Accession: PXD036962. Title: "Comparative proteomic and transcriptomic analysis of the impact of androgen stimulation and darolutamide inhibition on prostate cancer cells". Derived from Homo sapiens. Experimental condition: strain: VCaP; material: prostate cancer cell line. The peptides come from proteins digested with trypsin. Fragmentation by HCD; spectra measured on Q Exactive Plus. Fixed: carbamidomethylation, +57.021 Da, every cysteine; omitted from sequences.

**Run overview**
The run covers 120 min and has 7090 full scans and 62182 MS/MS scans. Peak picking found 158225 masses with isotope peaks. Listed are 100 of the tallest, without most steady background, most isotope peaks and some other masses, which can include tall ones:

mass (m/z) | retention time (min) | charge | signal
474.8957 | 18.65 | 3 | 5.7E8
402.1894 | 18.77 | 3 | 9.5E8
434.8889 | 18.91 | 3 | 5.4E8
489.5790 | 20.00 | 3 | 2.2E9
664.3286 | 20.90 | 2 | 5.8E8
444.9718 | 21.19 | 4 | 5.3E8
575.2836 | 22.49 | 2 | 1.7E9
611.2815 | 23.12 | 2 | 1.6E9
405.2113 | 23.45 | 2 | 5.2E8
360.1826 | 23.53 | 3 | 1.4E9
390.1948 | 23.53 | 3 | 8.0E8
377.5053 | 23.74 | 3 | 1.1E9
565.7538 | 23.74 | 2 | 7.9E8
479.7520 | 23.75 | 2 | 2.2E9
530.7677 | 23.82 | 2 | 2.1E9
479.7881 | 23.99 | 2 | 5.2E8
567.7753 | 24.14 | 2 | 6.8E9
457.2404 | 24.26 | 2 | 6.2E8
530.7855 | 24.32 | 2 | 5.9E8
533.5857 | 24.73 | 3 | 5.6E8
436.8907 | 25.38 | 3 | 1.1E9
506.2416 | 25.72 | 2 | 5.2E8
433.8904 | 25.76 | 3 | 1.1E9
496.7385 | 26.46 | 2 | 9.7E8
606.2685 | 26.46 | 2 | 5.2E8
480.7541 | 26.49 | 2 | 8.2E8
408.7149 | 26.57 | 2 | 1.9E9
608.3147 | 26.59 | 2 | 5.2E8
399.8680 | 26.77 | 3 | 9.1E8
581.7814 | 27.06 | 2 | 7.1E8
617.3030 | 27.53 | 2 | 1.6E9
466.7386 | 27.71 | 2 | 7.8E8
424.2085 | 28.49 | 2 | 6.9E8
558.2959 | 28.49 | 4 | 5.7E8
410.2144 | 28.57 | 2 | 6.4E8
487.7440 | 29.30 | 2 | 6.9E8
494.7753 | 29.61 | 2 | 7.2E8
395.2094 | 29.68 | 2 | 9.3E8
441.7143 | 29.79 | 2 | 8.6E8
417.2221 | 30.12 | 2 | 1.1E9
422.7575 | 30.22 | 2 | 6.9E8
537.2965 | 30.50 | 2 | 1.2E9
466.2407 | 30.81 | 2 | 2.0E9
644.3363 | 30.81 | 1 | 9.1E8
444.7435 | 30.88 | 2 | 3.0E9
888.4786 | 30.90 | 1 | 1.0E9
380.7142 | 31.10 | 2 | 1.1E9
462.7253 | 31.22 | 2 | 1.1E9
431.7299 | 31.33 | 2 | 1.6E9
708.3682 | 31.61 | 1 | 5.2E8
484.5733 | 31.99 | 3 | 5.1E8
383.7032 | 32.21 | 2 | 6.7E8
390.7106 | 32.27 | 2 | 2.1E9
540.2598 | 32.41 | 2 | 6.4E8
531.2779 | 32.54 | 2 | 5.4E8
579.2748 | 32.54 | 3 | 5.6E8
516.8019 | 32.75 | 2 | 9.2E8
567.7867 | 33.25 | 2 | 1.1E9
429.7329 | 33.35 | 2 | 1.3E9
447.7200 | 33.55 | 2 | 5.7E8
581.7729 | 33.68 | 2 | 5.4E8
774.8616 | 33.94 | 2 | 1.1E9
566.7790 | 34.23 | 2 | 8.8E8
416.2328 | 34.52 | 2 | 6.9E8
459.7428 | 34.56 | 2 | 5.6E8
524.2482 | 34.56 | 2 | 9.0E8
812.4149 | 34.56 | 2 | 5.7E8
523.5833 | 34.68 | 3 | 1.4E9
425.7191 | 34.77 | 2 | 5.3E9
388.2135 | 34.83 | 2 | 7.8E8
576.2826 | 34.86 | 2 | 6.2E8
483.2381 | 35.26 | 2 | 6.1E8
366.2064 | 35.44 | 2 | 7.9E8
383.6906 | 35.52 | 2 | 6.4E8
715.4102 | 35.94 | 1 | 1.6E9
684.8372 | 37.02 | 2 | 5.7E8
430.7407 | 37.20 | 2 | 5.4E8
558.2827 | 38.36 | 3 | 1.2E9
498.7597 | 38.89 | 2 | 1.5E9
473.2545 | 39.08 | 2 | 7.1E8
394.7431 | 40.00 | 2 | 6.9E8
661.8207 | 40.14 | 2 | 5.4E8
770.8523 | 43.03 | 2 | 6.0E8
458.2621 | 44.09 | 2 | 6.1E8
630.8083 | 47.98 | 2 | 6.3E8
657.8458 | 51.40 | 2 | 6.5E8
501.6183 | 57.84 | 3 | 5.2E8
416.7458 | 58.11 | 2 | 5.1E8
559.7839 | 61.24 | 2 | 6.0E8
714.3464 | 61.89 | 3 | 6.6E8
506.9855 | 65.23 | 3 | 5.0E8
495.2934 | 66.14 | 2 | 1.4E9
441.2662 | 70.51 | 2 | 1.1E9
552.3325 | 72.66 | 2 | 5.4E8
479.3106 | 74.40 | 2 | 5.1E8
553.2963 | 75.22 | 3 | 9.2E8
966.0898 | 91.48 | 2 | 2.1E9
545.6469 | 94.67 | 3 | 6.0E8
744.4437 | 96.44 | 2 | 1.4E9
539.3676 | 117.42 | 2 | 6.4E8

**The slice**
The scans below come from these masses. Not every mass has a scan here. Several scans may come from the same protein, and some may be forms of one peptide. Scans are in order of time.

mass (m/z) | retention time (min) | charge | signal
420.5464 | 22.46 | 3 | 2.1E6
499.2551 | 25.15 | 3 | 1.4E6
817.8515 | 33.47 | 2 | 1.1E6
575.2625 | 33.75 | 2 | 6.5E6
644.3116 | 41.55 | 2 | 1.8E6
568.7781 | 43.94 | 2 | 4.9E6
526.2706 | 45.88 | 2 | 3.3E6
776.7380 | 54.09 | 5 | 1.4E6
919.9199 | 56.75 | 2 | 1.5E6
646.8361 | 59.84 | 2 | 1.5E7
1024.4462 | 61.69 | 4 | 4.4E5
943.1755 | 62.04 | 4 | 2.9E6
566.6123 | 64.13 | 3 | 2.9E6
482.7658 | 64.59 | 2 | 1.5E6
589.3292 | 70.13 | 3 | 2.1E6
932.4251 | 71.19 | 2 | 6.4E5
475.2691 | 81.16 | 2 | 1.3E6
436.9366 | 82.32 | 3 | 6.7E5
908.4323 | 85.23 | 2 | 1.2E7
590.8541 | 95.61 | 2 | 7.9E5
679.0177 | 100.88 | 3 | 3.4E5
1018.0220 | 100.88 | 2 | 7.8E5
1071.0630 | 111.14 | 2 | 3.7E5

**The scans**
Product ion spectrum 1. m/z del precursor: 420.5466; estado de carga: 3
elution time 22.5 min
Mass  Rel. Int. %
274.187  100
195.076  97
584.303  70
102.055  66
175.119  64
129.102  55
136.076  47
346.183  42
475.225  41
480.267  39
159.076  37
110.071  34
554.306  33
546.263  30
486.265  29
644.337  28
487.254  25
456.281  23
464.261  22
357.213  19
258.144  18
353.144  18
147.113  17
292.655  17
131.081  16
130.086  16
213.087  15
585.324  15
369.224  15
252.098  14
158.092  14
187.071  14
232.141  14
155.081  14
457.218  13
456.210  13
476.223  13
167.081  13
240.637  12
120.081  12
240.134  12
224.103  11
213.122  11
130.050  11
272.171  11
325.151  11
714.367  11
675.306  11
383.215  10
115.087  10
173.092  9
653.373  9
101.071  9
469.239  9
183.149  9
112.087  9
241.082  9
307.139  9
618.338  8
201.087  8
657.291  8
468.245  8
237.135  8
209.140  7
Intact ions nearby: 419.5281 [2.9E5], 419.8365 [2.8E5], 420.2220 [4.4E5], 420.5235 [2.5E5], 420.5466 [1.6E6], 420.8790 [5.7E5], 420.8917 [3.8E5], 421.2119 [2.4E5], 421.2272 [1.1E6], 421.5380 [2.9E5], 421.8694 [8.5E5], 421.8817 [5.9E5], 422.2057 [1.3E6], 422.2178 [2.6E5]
Assigned peaks:
y_1: 175.119
y_2: 232.141
y_3: 346.183
y_4: 475.225
y_5: 546.263
y_6: 675.306
b_2: 258.144
b_3: 357.213
b_4: 456.281
b_5: 585.324
b_6: 714.367
y_1-NH3: 158.092
y_4-H2O: 457.218
y_6-H2O: 657.291
b_2-H2O: 240.134
E immonium: 102.055
R-NH3 immonium: 112.087
Peptide matches:
1. KEVVEEAENGR: 99%

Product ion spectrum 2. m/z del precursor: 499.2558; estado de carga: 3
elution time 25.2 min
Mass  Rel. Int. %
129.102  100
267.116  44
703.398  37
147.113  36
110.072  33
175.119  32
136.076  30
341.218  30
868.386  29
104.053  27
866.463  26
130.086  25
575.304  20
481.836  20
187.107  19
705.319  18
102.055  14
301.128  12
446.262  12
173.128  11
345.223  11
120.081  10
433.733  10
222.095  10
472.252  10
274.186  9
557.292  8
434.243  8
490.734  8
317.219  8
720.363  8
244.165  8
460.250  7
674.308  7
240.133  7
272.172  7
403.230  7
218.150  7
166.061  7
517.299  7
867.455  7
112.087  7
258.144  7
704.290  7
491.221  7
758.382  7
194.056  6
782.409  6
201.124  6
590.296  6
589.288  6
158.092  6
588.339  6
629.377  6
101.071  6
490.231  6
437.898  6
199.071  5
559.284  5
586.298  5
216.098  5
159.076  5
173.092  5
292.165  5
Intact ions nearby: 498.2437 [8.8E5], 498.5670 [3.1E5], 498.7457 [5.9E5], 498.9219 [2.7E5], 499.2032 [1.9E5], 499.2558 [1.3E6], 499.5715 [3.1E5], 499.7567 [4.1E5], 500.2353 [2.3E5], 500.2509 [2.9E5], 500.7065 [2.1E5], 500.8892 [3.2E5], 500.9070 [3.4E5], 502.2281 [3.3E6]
Assigned peaks:
y_1: 147.113
y_3: 317.219
y_4: 446.262
y_5: 575.304
y_6: 703.398
y_7: 866.463
y_7++: 433.733
y_1-H2O: 129.102
y_1-NH3: 130.086
y_5-H2O: 557.292
a_2: 159.076
int. AAP: 240.133
E immonium: 102.055
M immonium: 104.053
Y immonium: 136.076
Peptide matches:
1. DAAPKM[Oxidation]YKEEGLK: 99%

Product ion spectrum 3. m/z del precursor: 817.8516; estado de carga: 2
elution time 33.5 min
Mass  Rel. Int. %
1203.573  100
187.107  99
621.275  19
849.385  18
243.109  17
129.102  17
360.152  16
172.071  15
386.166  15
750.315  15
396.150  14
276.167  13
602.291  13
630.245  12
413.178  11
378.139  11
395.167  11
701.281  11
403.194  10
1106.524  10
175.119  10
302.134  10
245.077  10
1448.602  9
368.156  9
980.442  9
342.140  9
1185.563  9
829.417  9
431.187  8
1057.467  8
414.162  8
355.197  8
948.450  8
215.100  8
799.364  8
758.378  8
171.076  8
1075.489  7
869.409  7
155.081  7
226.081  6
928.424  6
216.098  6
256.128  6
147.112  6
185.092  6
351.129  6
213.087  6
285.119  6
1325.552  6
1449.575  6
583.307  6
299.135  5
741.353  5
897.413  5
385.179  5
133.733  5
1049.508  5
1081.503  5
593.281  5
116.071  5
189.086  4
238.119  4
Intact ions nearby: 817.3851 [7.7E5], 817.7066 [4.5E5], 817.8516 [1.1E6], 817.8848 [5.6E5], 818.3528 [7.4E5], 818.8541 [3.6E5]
Assigned peaks:
y_2: 187.107
y_3: 302.134
b_7: 758.378
b_8: 829.417
b_10: 1075.489
b_13: 1448.602
b_7-NH3: 741.353
b_10-H2O: 1057.467
Peptide matches:
1. KNTNSNVAMDEEDPA: 90%
Probably co-isolated: STNGAPGTVVESEEEK, 2+, precursor 817.38. Ions: y_1 147.112, b_2 189.086, b_4 360.152, b_5 431.187, y_5 621.275, y_6 750.315, y_7 849.385, y_8 948.450, y_10 1106.524, y_11 1203.573

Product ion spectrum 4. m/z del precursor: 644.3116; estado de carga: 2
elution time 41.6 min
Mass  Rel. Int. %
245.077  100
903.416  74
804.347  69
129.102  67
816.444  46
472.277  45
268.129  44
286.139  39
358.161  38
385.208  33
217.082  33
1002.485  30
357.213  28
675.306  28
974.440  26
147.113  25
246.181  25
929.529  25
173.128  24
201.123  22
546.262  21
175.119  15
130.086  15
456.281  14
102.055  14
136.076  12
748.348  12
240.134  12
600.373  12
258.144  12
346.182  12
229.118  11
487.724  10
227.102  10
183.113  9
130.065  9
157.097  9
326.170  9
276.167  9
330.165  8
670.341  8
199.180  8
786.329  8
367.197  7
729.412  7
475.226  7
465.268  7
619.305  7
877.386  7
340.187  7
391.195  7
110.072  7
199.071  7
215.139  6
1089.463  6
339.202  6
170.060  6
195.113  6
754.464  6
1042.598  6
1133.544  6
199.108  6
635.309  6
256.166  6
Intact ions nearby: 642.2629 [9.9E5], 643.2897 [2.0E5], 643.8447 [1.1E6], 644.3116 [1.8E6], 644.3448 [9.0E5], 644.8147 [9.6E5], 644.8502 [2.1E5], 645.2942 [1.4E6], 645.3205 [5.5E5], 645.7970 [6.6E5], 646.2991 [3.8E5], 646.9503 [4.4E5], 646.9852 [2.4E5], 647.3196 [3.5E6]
Assigned peaks:
y_1: 175.119
y_3: 346.182
y_4: 475.226
y_5: 546.262
y_6: 675.306
y_7: 804.347
y_8: 903.416
y_9: 1002.485
b_1: 157.097
b_2: 286.139
b_3: 385.208
y_7-H2O: 786.329
b_2-H2O: 268.129
b_3-H2O: 367.197
a_1: 129.102
a_2: 258.144
a_3: 357.213
prec-H2O++: 635.309
int. EV-CO: 201.123
int. EV: 229.118
int. VEE: 358.161
E immonium: 102.055
Peptide matches:
1. [Formyl]-KEVVEEAENGR: 40%
2. K[Formyl]EVVEEAENGR: 25%

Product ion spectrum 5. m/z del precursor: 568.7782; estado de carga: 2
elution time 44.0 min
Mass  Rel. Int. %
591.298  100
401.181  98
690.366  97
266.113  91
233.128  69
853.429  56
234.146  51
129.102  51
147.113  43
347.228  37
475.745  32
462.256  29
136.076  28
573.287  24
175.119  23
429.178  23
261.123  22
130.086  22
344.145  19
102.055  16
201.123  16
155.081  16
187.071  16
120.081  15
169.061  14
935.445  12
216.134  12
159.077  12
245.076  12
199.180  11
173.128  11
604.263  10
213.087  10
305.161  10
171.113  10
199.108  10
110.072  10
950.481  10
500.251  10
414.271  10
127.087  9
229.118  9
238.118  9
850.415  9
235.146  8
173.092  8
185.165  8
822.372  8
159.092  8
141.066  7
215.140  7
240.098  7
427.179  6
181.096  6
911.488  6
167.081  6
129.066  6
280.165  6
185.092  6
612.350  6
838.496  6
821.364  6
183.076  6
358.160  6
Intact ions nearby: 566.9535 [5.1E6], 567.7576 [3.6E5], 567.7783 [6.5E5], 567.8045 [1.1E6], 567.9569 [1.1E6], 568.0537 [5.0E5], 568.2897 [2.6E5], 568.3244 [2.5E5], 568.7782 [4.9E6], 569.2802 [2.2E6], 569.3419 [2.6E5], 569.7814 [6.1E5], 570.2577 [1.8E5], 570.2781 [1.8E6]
Assigned peaks:
y_1: 147.113
y_2: 234.146
y_3: 347.228
y_4: 462.256
y_5: 591.298
y_6: 690.366
y_7: 853.429
y_8: 950.481
y_8++: 475.745
b_2: 187.071
y_1-H2O: 129.102
y_1-NH3: 130.086
y_2-H2O: 216.134
y_5-H2O: 573.287
b_2-H2O: 169.061
b_3-H2O: 266.113
b_4-H2O: 429.178
a_1: 102.055
a_2: 159.077
int. GP-CO: 127.087
int. GP: 155.081
int. LS-CO: 173.128
int. LS: 201.123
int. VE: 229.118
int. PY-CO: 233.128
int. ED: 245.076
int. PY: 261.123
int. VED: 344.145
int. EDL: 358.160
int. PYVED: 604.263
Y immonium: 136.076
Peptide matches:
1. EGPYVEDLSK: 99%

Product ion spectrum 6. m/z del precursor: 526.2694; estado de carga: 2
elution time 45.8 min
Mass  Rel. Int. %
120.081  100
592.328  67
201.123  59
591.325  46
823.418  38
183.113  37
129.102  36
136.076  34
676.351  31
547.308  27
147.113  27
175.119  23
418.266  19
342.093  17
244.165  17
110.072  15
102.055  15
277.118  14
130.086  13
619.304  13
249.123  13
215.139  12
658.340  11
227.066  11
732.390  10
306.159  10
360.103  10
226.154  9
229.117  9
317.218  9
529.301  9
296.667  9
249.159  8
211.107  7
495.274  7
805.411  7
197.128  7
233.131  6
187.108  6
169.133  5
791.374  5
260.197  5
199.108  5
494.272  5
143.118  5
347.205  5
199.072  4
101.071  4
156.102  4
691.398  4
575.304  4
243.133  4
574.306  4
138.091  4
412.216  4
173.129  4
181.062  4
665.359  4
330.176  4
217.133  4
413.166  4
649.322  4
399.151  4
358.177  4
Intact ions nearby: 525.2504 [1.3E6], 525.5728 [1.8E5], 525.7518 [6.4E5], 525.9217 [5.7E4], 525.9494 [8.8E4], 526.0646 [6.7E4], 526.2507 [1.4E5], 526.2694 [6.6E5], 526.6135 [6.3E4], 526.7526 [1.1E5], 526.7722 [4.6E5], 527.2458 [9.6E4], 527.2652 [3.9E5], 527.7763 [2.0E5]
Assigned peaks:
y_1: 147.113
y_2: 260.197
y_3: 317.218
y_4: 418.266
y_5: 547.308
y_6: 676.351
y_7: 823.418
y_7++: 412.216
b_2: 229.117
y_1-H2O: 129.102
y_1-NH3: 130.086
y_5-H2O: 529.301
y_6-H2O: 658.340
y_7-H2O: 805.411
b_2-H2O: 211.107
b_3-H2O: 358.177
a_1: 102.055
a_2: 201.123
int. FE-CO: 249.123
int. FE: 277.118
F immonium: 120.081
Peptide matches:
1. EVFEETGIK: 99%

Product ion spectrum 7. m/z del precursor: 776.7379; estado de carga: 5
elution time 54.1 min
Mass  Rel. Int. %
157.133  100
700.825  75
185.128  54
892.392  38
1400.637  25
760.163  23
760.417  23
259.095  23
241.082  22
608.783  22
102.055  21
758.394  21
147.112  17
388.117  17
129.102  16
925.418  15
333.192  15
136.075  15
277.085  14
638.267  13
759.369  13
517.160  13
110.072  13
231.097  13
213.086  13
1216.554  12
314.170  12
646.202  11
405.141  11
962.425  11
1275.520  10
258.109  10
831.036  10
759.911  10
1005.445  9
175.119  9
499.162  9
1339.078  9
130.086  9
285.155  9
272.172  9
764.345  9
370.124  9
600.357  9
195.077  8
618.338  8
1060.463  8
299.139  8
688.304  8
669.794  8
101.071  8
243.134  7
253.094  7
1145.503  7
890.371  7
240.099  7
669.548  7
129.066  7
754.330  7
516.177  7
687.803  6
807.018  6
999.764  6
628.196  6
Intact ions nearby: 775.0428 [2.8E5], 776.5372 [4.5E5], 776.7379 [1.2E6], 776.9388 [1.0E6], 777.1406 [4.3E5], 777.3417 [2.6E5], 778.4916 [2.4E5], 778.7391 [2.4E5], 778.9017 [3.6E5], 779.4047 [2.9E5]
Assigned peaks:
y_1: 147.112
y_2: 333.192
y_4: 618.338
y_9: 1216.554
y_9++: 608.783
y_11: 1400.637
y_11++: 700.825
y_18++: 1145.503
y_19+++: 807.018
y_22+++: 892.392
y_23+++: 925.418
b_2: 185.128
b_3: 314.170
y_1-H2O: 129.102
y_1-NH3: 130.086
a_2: 157.133
int. DP: 213.086
int. EQ-H2O: 240.099
int. LE: 243.134
int. HD: 253.094
int. EQ: 258.109
int. EM[Oxidation]: 277.085
int. QVG: 285.155
int. M[Oxidation]EQ: 405.141
Q immonium: 101.071
E immonium: 102.055
H immonium: 110.072
Peptide matches:
1. ALEEEEM[Oxidation]EQVGQAEHLEEEHDPSPEEQDREWK selected as M+1: 85%

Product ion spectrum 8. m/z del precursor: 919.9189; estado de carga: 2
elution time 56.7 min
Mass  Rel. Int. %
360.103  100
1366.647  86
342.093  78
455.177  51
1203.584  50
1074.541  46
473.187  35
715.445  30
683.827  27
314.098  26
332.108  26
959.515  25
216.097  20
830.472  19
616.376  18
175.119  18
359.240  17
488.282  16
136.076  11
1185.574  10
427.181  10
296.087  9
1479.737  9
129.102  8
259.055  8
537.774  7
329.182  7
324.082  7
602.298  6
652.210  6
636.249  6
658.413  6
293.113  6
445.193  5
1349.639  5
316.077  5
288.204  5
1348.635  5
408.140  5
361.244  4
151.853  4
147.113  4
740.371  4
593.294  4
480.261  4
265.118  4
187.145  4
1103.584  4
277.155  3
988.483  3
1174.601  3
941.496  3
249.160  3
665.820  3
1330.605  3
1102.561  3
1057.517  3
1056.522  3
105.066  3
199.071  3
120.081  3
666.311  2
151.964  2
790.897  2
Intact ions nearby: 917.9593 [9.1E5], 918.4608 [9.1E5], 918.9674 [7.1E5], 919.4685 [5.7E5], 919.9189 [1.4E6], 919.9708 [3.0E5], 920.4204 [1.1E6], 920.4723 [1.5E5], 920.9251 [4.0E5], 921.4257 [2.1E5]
Assigned peaks:
y_1: 175.119
y_2: 288.204
y_3: 359.240
y_4: 488.282
y_5: 616.376
y_6: 715.445
y_7: 830.472
y_8: 959.515
y_8++: 480.261
y_9: 1074.541
y_9++: 537.774
y_10: 1203.584
y_10++: 602.298
y_11: 1366.647
y_11++: 683.827
y_12: 1479.737
y_12++: 740.371
y_13++: 790.897
b_2: 259.055
b_3: 360.103
b_4: 473.187
b_5: 636.249
y_8-H2O: 941.496
y_9-H2O: 1056.522
y_9-NH3: 1057.517
y_10-H2O: 1185.574
y_10-H2O++: 593.294
y_11-H2O: 1348.635
b_3-H2O: 342.093
b_4-H2O: 455.177
a_3: 332.108
a_4: 445.193
int. IY-CO: 249.160
int. YE-CO: 265.118
int. IY: 277.155
int. YE: 293.113
int. KEA: 329.182
int. YED: 408.140
Y immonium: 136.076
y_11-H2O M+1: 1349.639
Peptide matches:
1. [Formyl]-DDTIYEDEDVKEAIR: 90%

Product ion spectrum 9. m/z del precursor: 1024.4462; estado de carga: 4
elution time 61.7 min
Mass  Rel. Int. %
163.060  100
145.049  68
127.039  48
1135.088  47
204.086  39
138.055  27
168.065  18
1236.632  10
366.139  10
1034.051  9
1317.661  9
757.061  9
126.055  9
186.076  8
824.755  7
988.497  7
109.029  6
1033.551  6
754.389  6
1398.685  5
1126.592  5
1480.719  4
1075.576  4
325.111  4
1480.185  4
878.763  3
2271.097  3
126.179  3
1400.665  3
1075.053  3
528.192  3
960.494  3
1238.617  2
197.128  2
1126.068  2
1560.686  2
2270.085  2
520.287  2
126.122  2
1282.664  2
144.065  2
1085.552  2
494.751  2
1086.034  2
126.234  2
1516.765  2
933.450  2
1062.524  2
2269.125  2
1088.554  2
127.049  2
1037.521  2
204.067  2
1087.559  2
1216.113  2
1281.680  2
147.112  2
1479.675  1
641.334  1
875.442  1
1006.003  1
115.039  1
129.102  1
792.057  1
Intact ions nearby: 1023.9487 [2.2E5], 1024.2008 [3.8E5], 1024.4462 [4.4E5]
Assigned peaks:
y_1: 147.112
b_2: 197.128
b_5: 520.287
b_7: 754.389
b_9: 988.497
b_9++: 494.751
b_10: 1085.552
b_17++: 960.494
y_1-H2O: 129.102
ox HexNAc fragment: 138.055
ox HexNAc fragment: 144.065
ox HexNAc-2H2O: 168.065
ox HexNAc-H2O: 186.076
ox HexNAc: 204.086
ox HexHexNAc: 366.139
ox Hex2HexNAc: 528.192
Y1+++: 757.061
Y2+++: 824.755
Y3+++: 878.763
Y0++: 1033.551
Y1++: 1135.088
Y2++: 1236.632
Y3++: 1317.661
Y4++: 1398.685
Y0++ M+1: 1034.051
Peptide matches:
1. VPVSHSFPHPLYN[Glycan:HexNAc2Hex10]MSLLK selected as M+2: 90%

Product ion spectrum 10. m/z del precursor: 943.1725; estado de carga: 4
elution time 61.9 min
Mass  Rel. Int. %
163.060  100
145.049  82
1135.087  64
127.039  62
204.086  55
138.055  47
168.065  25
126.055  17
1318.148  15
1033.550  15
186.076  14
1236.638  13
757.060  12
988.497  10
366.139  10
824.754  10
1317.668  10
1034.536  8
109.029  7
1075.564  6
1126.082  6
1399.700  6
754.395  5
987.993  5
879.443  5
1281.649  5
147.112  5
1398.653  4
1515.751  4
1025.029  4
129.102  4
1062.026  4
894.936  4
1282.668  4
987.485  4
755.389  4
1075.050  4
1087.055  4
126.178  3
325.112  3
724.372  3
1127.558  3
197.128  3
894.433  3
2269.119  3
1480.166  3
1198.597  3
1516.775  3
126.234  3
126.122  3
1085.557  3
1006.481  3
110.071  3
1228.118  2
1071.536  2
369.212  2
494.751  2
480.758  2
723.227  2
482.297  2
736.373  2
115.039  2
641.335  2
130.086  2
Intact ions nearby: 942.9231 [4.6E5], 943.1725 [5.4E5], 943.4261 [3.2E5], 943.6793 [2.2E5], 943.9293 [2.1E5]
Assigned peaks:
y_1: 147.112
b_2: 197.128
b_7: 754.395
b_9: 988.497
b_9++: 494.751
b_10: 1085.557
y_1-H2O: 129.102
y_1-NH3: 130.086
b_7-H2O: 736.373
b_16-H2O++: 894.936
ox HexNAc fragment: 138.055
ox HexNAc-2H2O: 168.065
ox HexNAc-H2O: 186.076
ox HexNAc: 204.086
ox HexHexNAc: 366.139
Y1+++: 757.060
Y2+++: 824.754
Y0++: 1033.550
Y1++: 1135.087
Y2++: 1236.638
Y3++: 1317.668
H immonium: 110.071
Peptide matches:
1. VPVSHSFPHPLYN[Glycan:HexNAc2Hex8]MSLLK selected as M+1: 90%

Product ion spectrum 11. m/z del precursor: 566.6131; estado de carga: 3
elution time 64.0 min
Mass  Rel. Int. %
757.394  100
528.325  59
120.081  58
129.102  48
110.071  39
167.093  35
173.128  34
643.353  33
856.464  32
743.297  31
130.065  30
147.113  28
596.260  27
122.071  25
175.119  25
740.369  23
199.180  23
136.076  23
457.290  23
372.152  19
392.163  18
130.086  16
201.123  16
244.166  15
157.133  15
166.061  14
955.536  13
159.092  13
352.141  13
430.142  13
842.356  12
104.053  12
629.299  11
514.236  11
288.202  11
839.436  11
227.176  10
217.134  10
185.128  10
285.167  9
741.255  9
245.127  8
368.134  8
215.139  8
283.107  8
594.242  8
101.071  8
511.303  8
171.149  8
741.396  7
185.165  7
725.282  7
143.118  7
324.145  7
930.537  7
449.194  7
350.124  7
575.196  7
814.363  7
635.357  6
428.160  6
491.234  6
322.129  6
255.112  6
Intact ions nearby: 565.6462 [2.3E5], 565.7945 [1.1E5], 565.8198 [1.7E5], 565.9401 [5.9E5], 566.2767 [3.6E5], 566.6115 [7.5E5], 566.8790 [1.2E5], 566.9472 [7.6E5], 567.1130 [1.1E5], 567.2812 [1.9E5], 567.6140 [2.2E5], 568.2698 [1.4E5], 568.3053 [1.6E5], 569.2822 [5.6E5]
Assigned peaks:
y_1: 147.113
y_2: 244.166
y_4: 457.290
y_5: 528.325
y_6: 643.353
y_7: 757.394
y_8: 856.464
y_9: 955.536
b_1: 166.061
b_2: 352.141
b_3: 449.194
b_4: 596.260
b_5: 743.297
b_5++: 372.152
y_1-H2O: 129.102
y_1-NH3: 130.086
y_5-NH3: 511.303
y_7-NH3: 740.369
y_8-NH3: 839.436
b_5-H2O: 725.282
a_2: 324.145
int. PF-CO: 217.134
int. PF: 245.127
int. AGR: 285.167
int. PFM[Oxidation]: 392.163
int. PFM[Oxidation]V: 491.234
M immonium: 104.053
H immonium: 110.071
F immonium: 120.081
W immonium: 159.092
Peptide matches:
1. [Formyl]-HWPFM[Oxidation]VVNDAGRPK: 90%

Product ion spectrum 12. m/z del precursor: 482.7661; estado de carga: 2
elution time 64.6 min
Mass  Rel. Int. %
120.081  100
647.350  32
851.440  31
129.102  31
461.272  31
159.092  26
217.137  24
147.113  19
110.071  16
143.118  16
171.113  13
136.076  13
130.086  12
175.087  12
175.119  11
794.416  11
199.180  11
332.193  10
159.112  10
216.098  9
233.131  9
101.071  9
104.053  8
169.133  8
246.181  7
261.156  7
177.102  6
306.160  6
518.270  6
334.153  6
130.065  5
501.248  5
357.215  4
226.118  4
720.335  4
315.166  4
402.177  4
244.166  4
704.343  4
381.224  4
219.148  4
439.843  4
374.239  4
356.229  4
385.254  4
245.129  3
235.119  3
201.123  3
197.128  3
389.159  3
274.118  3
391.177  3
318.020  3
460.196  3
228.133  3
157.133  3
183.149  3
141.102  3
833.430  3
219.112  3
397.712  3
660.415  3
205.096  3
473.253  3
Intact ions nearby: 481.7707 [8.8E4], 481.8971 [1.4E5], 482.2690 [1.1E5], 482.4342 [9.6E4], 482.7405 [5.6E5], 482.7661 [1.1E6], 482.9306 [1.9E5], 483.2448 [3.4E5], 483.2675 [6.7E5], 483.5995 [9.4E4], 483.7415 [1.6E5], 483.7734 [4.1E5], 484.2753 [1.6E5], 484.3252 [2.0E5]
Assigned peaks:
y_1: 147.113
y_2: 246.181
y_3: 374.239
y_4: 461.272
y_5: 647.350
y_6: 794.416
y_6++: 397.712
y_7: 851.440
b_2: 171.113
y_1-H2O: 129.102
y_1-NH3: 130.086
y_3-H2O: 356.229
y_3-NH3: 357.215
y_7-H2O: 833.430
a_2: 143.118
int. GF-CO: 177.102
int. GF: 205.096
int. SQ: 216.098
int. QV: 228.133
int. WS: 274.118
int. FW-CO: 306.160
int. SQV: 315.166
int. FW: 334.153
int. GFW: 391.177
int. WSQ: 402.177
int. WSQV: 501.248
Q immonium: 101.071
F immonium: 120.081
W immonium: 159.092
Peptide matches:
1. LGFWSQVK: 99%

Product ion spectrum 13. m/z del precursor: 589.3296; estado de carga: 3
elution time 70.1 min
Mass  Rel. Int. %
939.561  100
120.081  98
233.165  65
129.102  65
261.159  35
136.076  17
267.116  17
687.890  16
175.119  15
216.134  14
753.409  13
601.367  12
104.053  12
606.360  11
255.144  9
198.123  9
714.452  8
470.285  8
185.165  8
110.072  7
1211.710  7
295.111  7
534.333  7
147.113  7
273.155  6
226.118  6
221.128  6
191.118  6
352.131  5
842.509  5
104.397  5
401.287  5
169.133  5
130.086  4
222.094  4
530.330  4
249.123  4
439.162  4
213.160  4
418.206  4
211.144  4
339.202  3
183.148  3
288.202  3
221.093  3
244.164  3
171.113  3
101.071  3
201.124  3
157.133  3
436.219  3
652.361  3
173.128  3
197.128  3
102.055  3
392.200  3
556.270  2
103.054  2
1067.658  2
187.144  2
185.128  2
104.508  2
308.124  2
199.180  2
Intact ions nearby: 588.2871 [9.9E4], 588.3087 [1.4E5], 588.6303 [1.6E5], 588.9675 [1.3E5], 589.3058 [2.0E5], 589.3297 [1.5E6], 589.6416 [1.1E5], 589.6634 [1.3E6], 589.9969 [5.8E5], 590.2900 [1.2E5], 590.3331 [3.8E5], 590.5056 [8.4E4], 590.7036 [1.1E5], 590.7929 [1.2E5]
Assigned peaks:
y_1: 175.119
y_2: 288.202
y_3: 401.287
y_4: 530.330
y_5: 601.367
y_6: 714.452
y_7: 842.509
y_8: 939.561
y_8++: 470.285
y_9: 1067.658
y_9++: 534.333
y_11: 1211.710
y_11++: 606.360
y_12++: 687.890
y_13++: 753.409
b_2: 261.159
b_3: 392.200
a_2: 233.165
int. IA-CO: 157.133
int. IA: 185.128
int. PQ-CO: 198.123
int. SK: 216.134
int. YG: 221.093
int. PQ: 226.118
int. GSK-H2O: 255.144
int. MY-CO: 267.116
int. GSK: 273.155
int. MY: 295.111
int. YGS: 308.124
int. PQI: 339.202
int. MYG: 352.131
int. YGSK: 436.219
int. MYGS: 439.162
Q immonium: 101.071
E immonium: 102.055
M immonium: 104.053
F immonium: 120.081
Y immonium: 136.076
Peptide matches:
1. FLMYGSKPQIAEIIR: 99%

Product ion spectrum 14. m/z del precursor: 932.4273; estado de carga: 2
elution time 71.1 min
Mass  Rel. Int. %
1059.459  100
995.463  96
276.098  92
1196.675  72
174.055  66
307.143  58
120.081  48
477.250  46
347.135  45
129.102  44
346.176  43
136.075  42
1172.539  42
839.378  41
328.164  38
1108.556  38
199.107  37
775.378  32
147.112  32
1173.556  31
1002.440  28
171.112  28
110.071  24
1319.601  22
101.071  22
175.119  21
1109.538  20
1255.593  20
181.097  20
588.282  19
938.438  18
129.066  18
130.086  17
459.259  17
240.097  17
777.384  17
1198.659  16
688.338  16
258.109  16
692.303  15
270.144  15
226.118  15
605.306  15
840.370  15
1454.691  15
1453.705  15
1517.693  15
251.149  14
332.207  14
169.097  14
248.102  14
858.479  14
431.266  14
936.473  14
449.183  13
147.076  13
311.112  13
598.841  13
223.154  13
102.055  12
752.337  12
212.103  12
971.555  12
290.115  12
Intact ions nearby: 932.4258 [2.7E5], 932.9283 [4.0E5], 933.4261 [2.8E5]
Assigned peaks:
y_1: 147.112
y_2: 307.143
y_4: 477.250
y_5: 605.306
y_6: 752.337
y_7: 839.378
y_8: 1002.440
y_9: 1059.459
y_10: 1172.539
y_11: 1319.601
y_13: 1517.693
b_2: 276.098
b_3: 347.135
b_6: 692.303
y_1-H2O: 129.102
y_1-NH3: 130.086
y_2-NH3: 290.115
y_5-NH3: 588.282
y_7-CH4SO: 775.378
y_8-CH4SO: 938.438
y_9-CH4SO: 995.463
y_13-CH4SO: 1453.705
a_2: 248.102
int. AP: 169.097
int. LG: 171.112
int. PT-H2O: 181.097
int. PT: 199.107
int. APT: 270.144
int. PTF-H2O: 328.164
int. PTF: 346.176
int. PTFL: 459.259
Q immonium: 101.071
F immonium: 120.081
Y immonium: 136.075
Peptide matches:
1. GW[Dioxidation]APTFLGYSM[Oxidation]QGLCK: 90%

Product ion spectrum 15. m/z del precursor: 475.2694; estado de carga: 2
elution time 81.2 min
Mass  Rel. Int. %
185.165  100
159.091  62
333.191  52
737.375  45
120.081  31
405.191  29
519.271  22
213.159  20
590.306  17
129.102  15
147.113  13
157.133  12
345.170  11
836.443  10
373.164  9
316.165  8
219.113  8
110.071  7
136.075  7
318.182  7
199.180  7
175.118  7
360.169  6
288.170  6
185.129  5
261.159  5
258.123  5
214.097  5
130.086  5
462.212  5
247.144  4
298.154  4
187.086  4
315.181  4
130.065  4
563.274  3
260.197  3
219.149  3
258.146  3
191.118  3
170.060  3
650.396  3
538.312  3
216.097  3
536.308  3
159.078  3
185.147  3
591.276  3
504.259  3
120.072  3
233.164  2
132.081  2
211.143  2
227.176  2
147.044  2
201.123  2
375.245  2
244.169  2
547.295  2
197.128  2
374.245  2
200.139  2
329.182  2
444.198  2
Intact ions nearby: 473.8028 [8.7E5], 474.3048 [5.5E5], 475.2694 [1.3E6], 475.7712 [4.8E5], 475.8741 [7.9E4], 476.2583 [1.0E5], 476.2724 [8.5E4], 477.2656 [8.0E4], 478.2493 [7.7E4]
Assigned peaks:
y_1: 147.113
y_2: 333.191
y_3: 519.271
y_4: 590.306
y_5: 737.375
y_6: 836.443
b_2: 213.159
y_1-H2O: 129.102
y_1-NH3: 130.086
y_2-H2O: 315.181
y_2-NH3: 316.165
a_2: 185.165
int. FA-CO: 191.118
int. FA: 219.113
int. VF-CO: 219.149
int. VF: 247.144
int. AW: 258.123
int. VFA: 318.182
int. WW-CO: 345.170
int. WW: 373.164
int. FAW: 405.191
int. VFAW: 504.259
F immonium: 120.081
W immonium: 159.091
Peptide matches:
1. IVFAWWK: 99%

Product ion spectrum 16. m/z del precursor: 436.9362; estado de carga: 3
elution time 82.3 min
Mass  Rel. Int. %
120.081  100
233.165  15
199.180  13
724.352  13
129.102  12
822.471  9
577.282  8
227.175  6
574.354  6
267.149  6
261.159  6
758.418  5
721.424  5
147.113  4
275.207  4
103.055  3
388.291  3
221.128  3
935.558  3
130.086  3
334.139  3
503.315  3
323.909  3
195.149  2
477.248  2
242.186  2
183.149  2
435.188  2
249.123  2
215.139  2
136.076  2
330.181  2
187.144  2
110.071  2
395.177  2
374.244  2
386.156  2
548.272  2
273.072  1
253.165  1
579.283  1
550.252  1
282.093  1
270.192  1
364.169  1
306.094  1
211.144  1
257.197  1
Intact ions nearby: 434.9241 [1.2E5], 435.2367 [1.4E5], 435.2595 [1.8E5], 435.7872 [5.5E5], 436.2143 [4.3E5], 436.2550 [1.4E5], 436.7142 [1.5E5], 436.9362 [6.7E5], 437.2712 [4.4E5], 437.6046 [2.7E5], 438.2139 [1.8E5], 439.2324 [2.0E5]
Assigned peaks:
y_1: 147.113
y_2: 275.207
y_3: 388.291
y_4: 503.315
y_5: 574.354
y_6: 721.424
y_7: 822.471
y_8: 935.558
b_2: 261.159
b_3: 374.244
y_1-H2O: 129.102
y_1-NH3: 130.086
y_2-H2O: 257.197
a_2: 233.165
int. LT-CO: 187.144
int. LL-CO: 199.180
int. LT: 215.139
int. TF-CO: 221.128
int. LL: 227.175
int. LK: 242.186
int. TF: 249.123
int. FAD: 334.139
int. TFAD: 435.188
F immonium: 120.081
Peptide matches:
1. FLLLTFADLKK: 99%

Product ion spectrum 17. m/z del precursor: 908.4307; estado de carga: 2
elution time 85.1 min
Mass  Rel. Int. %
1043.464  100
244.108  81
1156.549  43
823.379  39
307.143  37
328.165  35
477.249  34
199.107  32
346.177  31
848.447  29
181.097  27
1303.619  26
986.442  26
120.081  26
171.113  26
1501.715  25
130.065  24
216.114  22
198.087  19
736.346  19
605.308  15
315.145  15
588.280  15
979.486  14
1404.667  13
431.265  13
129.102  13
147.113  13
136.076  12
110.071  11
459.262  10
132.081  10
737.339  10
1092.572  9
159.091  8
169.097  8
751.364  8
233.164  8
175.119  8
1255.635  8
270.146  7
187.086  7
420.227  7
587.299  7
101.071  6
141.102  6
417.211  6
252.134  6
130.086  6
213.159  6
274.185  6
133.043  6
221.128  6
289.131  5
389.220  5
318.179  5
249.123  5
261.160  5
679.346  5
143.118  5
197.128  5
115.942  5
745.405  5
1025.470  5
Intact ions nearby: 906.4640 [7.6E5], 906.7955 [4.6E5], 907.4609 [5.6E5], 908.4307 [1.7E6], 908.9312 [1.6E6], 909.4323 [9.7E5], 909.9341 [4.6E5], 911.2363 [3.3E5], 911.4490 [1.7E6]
Against scan 14, this peptide measures about 47.99 Da lighter. Shared peaks include that scan's y_1, y_2, y_4 and y_5.
Assigned peaks:
y_1: 147.113
y_2: 307.143
y_3: 420.227
y_4: 477.249
y_5: 605.308
y_6: 736.346
y_7: 823.379
y_8: 986.442
y_9: 1043.464
y_10: 1156.549
y_11: 1303.619
y_12: 1404.667
y_13: 1501.715
y_13++: 751.364
b_2: 244.108
b_3: 315.145
y_1-H2O: 129.102
y_1-NH3: 130.086
y_2-H2O: 289.131
y_5-NH3: 588.280
a_2: 216.114
int. AP-CO: 141.102
int. AP: 169.097
int. PT-H2O: 181.097
int. PT: 199.107
int. TF-CO: 221.128
int. FL-CO: 233.164
int. TF: 249.123
int. APT-H2O: 252.134
int. FL: 261.160
int. APT: 270.146
int. FLG: 318.179
int. PTF-H2O: 328.165
int. PTF: 346.177
int. APTF: 417.211
int. PTFL: 459.262
int. PTFLGY: 679.346
Q immonium: 101.071
F immonium: 120.081
C(cam) immonium: 133.043
Y immonium: 136.076
W immonium: 159.091
Peptide matches:
1. GWAPTFLGYSMQGLCK: 99%
Probably co-isolated: GLIDYYLMPSLSTTSR, 2+, precursor 908.96. Ions: b_2 171.113, y_1 175.119, y_8 848.447, y_9 979.486, y_10 1092.572, y_11 1255.635

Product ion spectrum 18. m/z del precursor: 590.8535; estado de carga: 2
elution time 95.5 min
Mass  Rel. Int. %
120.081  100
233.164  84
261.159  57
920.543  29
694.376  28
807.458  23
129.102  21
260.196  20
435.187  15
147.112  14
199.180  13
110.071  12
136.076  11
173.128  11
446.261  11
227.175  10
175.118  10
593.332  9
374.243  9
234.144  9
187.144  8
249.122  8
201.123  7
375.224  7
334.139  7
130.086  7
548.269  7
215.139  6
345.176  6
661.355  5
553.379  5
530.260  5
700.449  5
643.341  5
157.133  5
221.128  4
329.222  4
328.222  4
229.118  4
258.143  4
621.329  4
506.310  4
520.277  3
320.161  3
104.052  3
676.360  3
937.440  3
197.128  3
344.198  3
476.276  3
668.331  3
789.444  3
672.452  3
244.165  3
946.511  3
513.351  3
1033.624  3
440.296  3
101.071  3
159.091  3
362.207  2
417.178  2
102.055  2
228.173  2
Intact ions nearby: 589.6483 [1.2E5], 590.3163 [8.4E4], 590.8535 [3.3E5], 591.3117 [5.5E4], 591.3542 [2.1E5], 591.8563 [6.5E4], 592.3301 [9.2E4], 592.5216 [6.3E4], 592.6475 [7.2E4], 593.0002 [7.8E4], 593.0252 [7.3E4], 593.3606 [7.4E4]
Compared with scan 16, this peptide measures about 128.09 Da lighter. Shared peaks include scan 16's b_2, b_3 and y_1. Shifted by that mass: that scan's y_3 to 260.196 (y_2 here), y_4 to 375.224 (y_3 here), y_5 to 446.261 (y_4 here), y_6 to 593.332 (y_5 here), y_7 to 694.376 (y_6 here).
Assigned peaks:
y_1: 147.112
y_2: 260.196
y_3: 375.224
y_4: 446.261
y_5: 593.332
y_6: 694.376
y_7: 807.458
y_8: 920.543
y_9: 1033.624
b_2: 261.159
b_3: 374.243
y_1-H2O: 129.102
y_1-NH3: 130.086
y_6-H2O: 676.360
y_7-H2O: 789.444
a_2: 233.164
int. LT-CO: 187.144
int. LT-H2O: 197.128
int. LL-CO: 199.180
int. DL-CO: 201.123
int. LT: 215.139
int. TF-CO: 221.128
int. LL: 227.175
int. DL: 229.118
int. TF: 249.122
int. TFA: 320.161
int. LLT: 328.222
int. FAD: 334.139
int. LTF-H2O: 344.198
int. LTF: 362.207
int. TFAD: 435.187
F immonium: 120.081
Peptide matches:
1. FLLLTFADLK: 99%

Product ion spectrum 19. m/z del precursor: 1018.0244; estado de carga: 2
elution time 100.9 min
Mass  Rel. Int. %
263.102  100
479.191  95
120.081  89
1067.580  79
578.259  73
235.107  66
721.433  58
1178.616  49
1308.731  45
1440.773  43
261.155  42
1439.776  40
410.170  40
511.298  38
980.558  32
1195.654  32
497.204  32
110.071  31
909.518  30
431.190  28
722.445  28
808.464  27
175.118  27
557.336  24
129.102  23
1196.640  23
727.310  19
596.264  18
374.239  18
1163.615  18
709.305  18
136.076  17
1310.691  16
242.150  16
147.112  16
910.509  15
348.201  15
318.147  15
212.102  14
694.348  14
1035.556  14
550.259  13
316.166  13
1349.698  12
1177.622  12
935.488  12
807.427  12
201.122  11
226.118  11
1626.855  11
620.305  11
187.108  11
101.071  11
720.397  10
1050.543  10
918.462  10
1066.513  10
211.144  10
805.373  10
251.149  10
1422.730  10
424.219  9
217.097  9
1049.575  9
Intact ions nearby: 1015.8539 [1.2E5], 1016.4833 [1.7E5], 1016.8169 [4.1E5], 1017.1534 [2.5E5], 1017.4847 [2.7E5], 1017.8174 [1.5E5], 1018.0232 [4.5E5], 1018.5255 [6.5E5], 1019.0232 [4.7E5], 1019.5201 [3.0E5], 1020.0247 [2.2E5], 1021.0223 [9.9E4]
Assigned peaks:
y_1: 147.112
y_2: 261.155
y_3: 374.239
y_4: 511.298
y_6: 721.433
y_7: 808.464
y_8: 909.518
y_9: 980.558
y_10: 1067.580
y_11: 1195.654
y_12: 1308.731
y_13: 1439.776
y_13++: 720.397
b_2: 263.102
b_3: 410.170
b_4: 497.204
b_5: 596.264
b_6: 727.310
y_1-H2O: 129.102
y_10-H2O: 1049.575
y_10-NH3: 1050.543
y_11-H2O: 1177.622
y_11-NH3: 1178.616
y_13-NH3: 1422.730
b_4-H2O: 479.191
b_5-H2O: 578.259
b_6-H2O: 709.305
a_2: 235.107
int. SV: 187.108
int. PL: 211.144
int. LQ: 242.150
int. LH: 251.149
int. SVM: 318.147
int. PLH: 348.201
Q immonium: 101.071
H immonium: 110.071
F immonium: 120.081
y_13 M+1: 1440.773
Peptide matches:
1. DFFSVMLQSATSPLHINK: 99%

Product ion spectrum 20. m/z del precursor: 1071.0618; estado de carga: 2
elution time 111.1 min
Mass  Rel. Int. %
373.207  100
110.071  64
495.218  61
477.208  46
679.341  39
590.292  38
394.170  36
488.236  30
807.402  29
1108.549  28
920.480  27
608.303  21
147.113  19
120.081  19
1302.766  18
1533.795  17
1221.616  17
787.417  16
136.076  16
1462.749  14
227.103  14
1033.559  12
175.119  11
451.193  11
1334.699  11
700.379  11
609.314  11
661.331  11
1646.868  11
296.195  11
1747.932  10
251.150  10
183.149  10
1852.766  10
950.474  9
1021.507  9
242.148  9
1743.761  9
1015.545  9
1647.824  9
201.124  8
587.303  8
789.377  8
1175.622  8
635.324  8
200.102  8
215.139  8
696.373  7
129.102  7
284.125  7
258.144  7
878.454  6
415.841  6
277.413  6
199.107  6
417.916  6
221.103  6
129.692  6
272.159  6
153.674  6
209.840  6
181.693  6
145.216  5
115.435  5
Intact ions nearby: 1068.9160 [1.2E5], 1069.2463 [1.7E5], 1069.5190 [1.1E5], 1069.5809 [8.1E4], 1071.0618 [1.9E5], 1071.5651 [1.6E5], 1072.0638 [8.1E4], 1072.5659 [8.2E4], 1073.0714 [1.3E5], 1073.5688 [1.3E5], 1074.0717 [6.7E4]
Assigned peaks:
y_1: 147.113
y_3: 373.207
y_4: 488.236
y_5: 587.303
y_6: 700.379
y_7: 787.417
y_8: 950.474
y_9: 1021.507
y_10: 1108.549
y_11: 1221.616
y_12: 1334.699
y_14: 1533.795
y_15: 1646.868
y_16: 1747.932
b_3: 394.170
b_4: 495.218
b_5: 608.303
b_6: 679.341
b_7: 807.402
b_8: 920.480
b_9: 1033.559
y_1-H2O: 129.102
y_2-H2O: 258.144
b_4-H2O: 477.208
b_5-H2O: 590.292
b_6-H2O: 661.331
b_7-H2O: 789.377
b_9-H2O: 1015.545
int. PE-CO: 199.107
int. AQ: 200.102
int. IS: 201.124
int. TL: 215.139
int. PE: 227.103
int. QL: 242.148
int. IH: 251.150
int. ISA: 272.159
H immonium: 110.071
Y immonium: 136.076
Peptide matches:
1. [Formyl]-DIHTLAQLISAYSLVDPEK: 90%

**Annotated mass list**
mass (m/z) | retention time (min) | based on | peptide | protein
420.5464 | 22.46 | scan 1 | KEVVEEAENGR | PTMA
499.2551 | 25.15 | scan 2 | DAAPKM[Oxidation]YKEEGLK | SLC25A3
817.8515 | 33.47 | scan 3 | KNTNSNVAMDEEDPA | CRCP
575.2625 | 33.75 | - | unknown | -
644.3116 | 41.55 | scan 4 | [Formyl]-KEVVEEAENGR (only a guess) | PTMA, if the peptide is right
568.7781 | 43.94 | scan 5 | EGPYVEDLSK | KIF16B
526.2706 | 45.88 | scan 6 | EVFEETGIK | NUDT6
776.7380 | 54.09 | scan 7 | ALEEEEM[Oxidation]EQVGQAEHLEEEHDPSPEEQDREWK selected as M+1 | GOLIM4
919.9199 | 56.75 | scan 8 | [Formyl]-DDTIYEDEDVKEAIR | UQCRB
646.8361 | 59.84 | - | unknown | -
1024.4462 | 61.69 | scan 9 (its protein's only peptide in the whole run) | VPVSHSFPHPLYN[Glycan:HexNAc2Hex10]MSLLK selected as M+2 | KLK2 (rests on one peptide)
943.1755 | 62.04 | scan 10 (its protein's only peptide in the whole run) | VPVSHSFPHPLYN[Glycan:HexNAc2Hex8]MSLLK selected as M+1 | KLK2 (rests on one peptide)
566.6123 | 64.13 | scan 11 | [Formyl]-HWPFM[Oxidation]VVNDAGRPK | HSPA8
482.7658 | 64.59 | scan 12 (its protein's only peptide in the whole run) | LGFWSQVK | PRMT6 (rests on one peptide)
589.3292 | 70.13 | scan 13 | FLMYGSKPQIAEIIR | PUM3
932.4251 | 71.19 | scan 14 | GW[Dioxidation]APTFLGYSM[Oxidation]QGLCK | SLC25A3
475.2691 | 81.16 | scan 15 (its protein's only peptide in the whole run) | IVFAWWK | RUSF1 (rests on one peptide)
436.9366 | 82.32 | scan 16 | FLLLTFADLKK | ATG7
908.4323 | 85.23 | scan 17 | GWAPTFLGYSMQGLCK | SLC25A3
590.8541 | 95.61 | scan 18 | FLLLTFADLK | ATG7
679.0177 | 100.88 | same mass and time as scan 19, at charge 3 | DFFSVMLQSATSPLHINK | KIF16B
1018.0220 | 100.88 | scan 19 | DFFSVMLQSATSPLHINK | KIF16B
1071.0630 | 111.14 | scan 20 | [Formyl]-DIHTLAQLISAYSLVDPEK | SRP72

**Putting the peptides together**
- Scans 2, 14 and 17: 2 peptides of Solute carrier family 25 member 3 (SLC25A3, Q00325). These scans cover residues 122-137 and 202-214 of its 362 residues.
- Scans 5 and 19: 2 peptides of Kinesin-like protein KIF16B (KIF16B, Q96L93). These scans cover residues 180-189 and 1270-1287 of its 1317 residues.
- Scans 16 and 18: 2 peptides of Ubiquitin-like modifier-activating enzyme ATG7 (ATG7, O95352). These scans cover residues 131-141 of its 703 residues.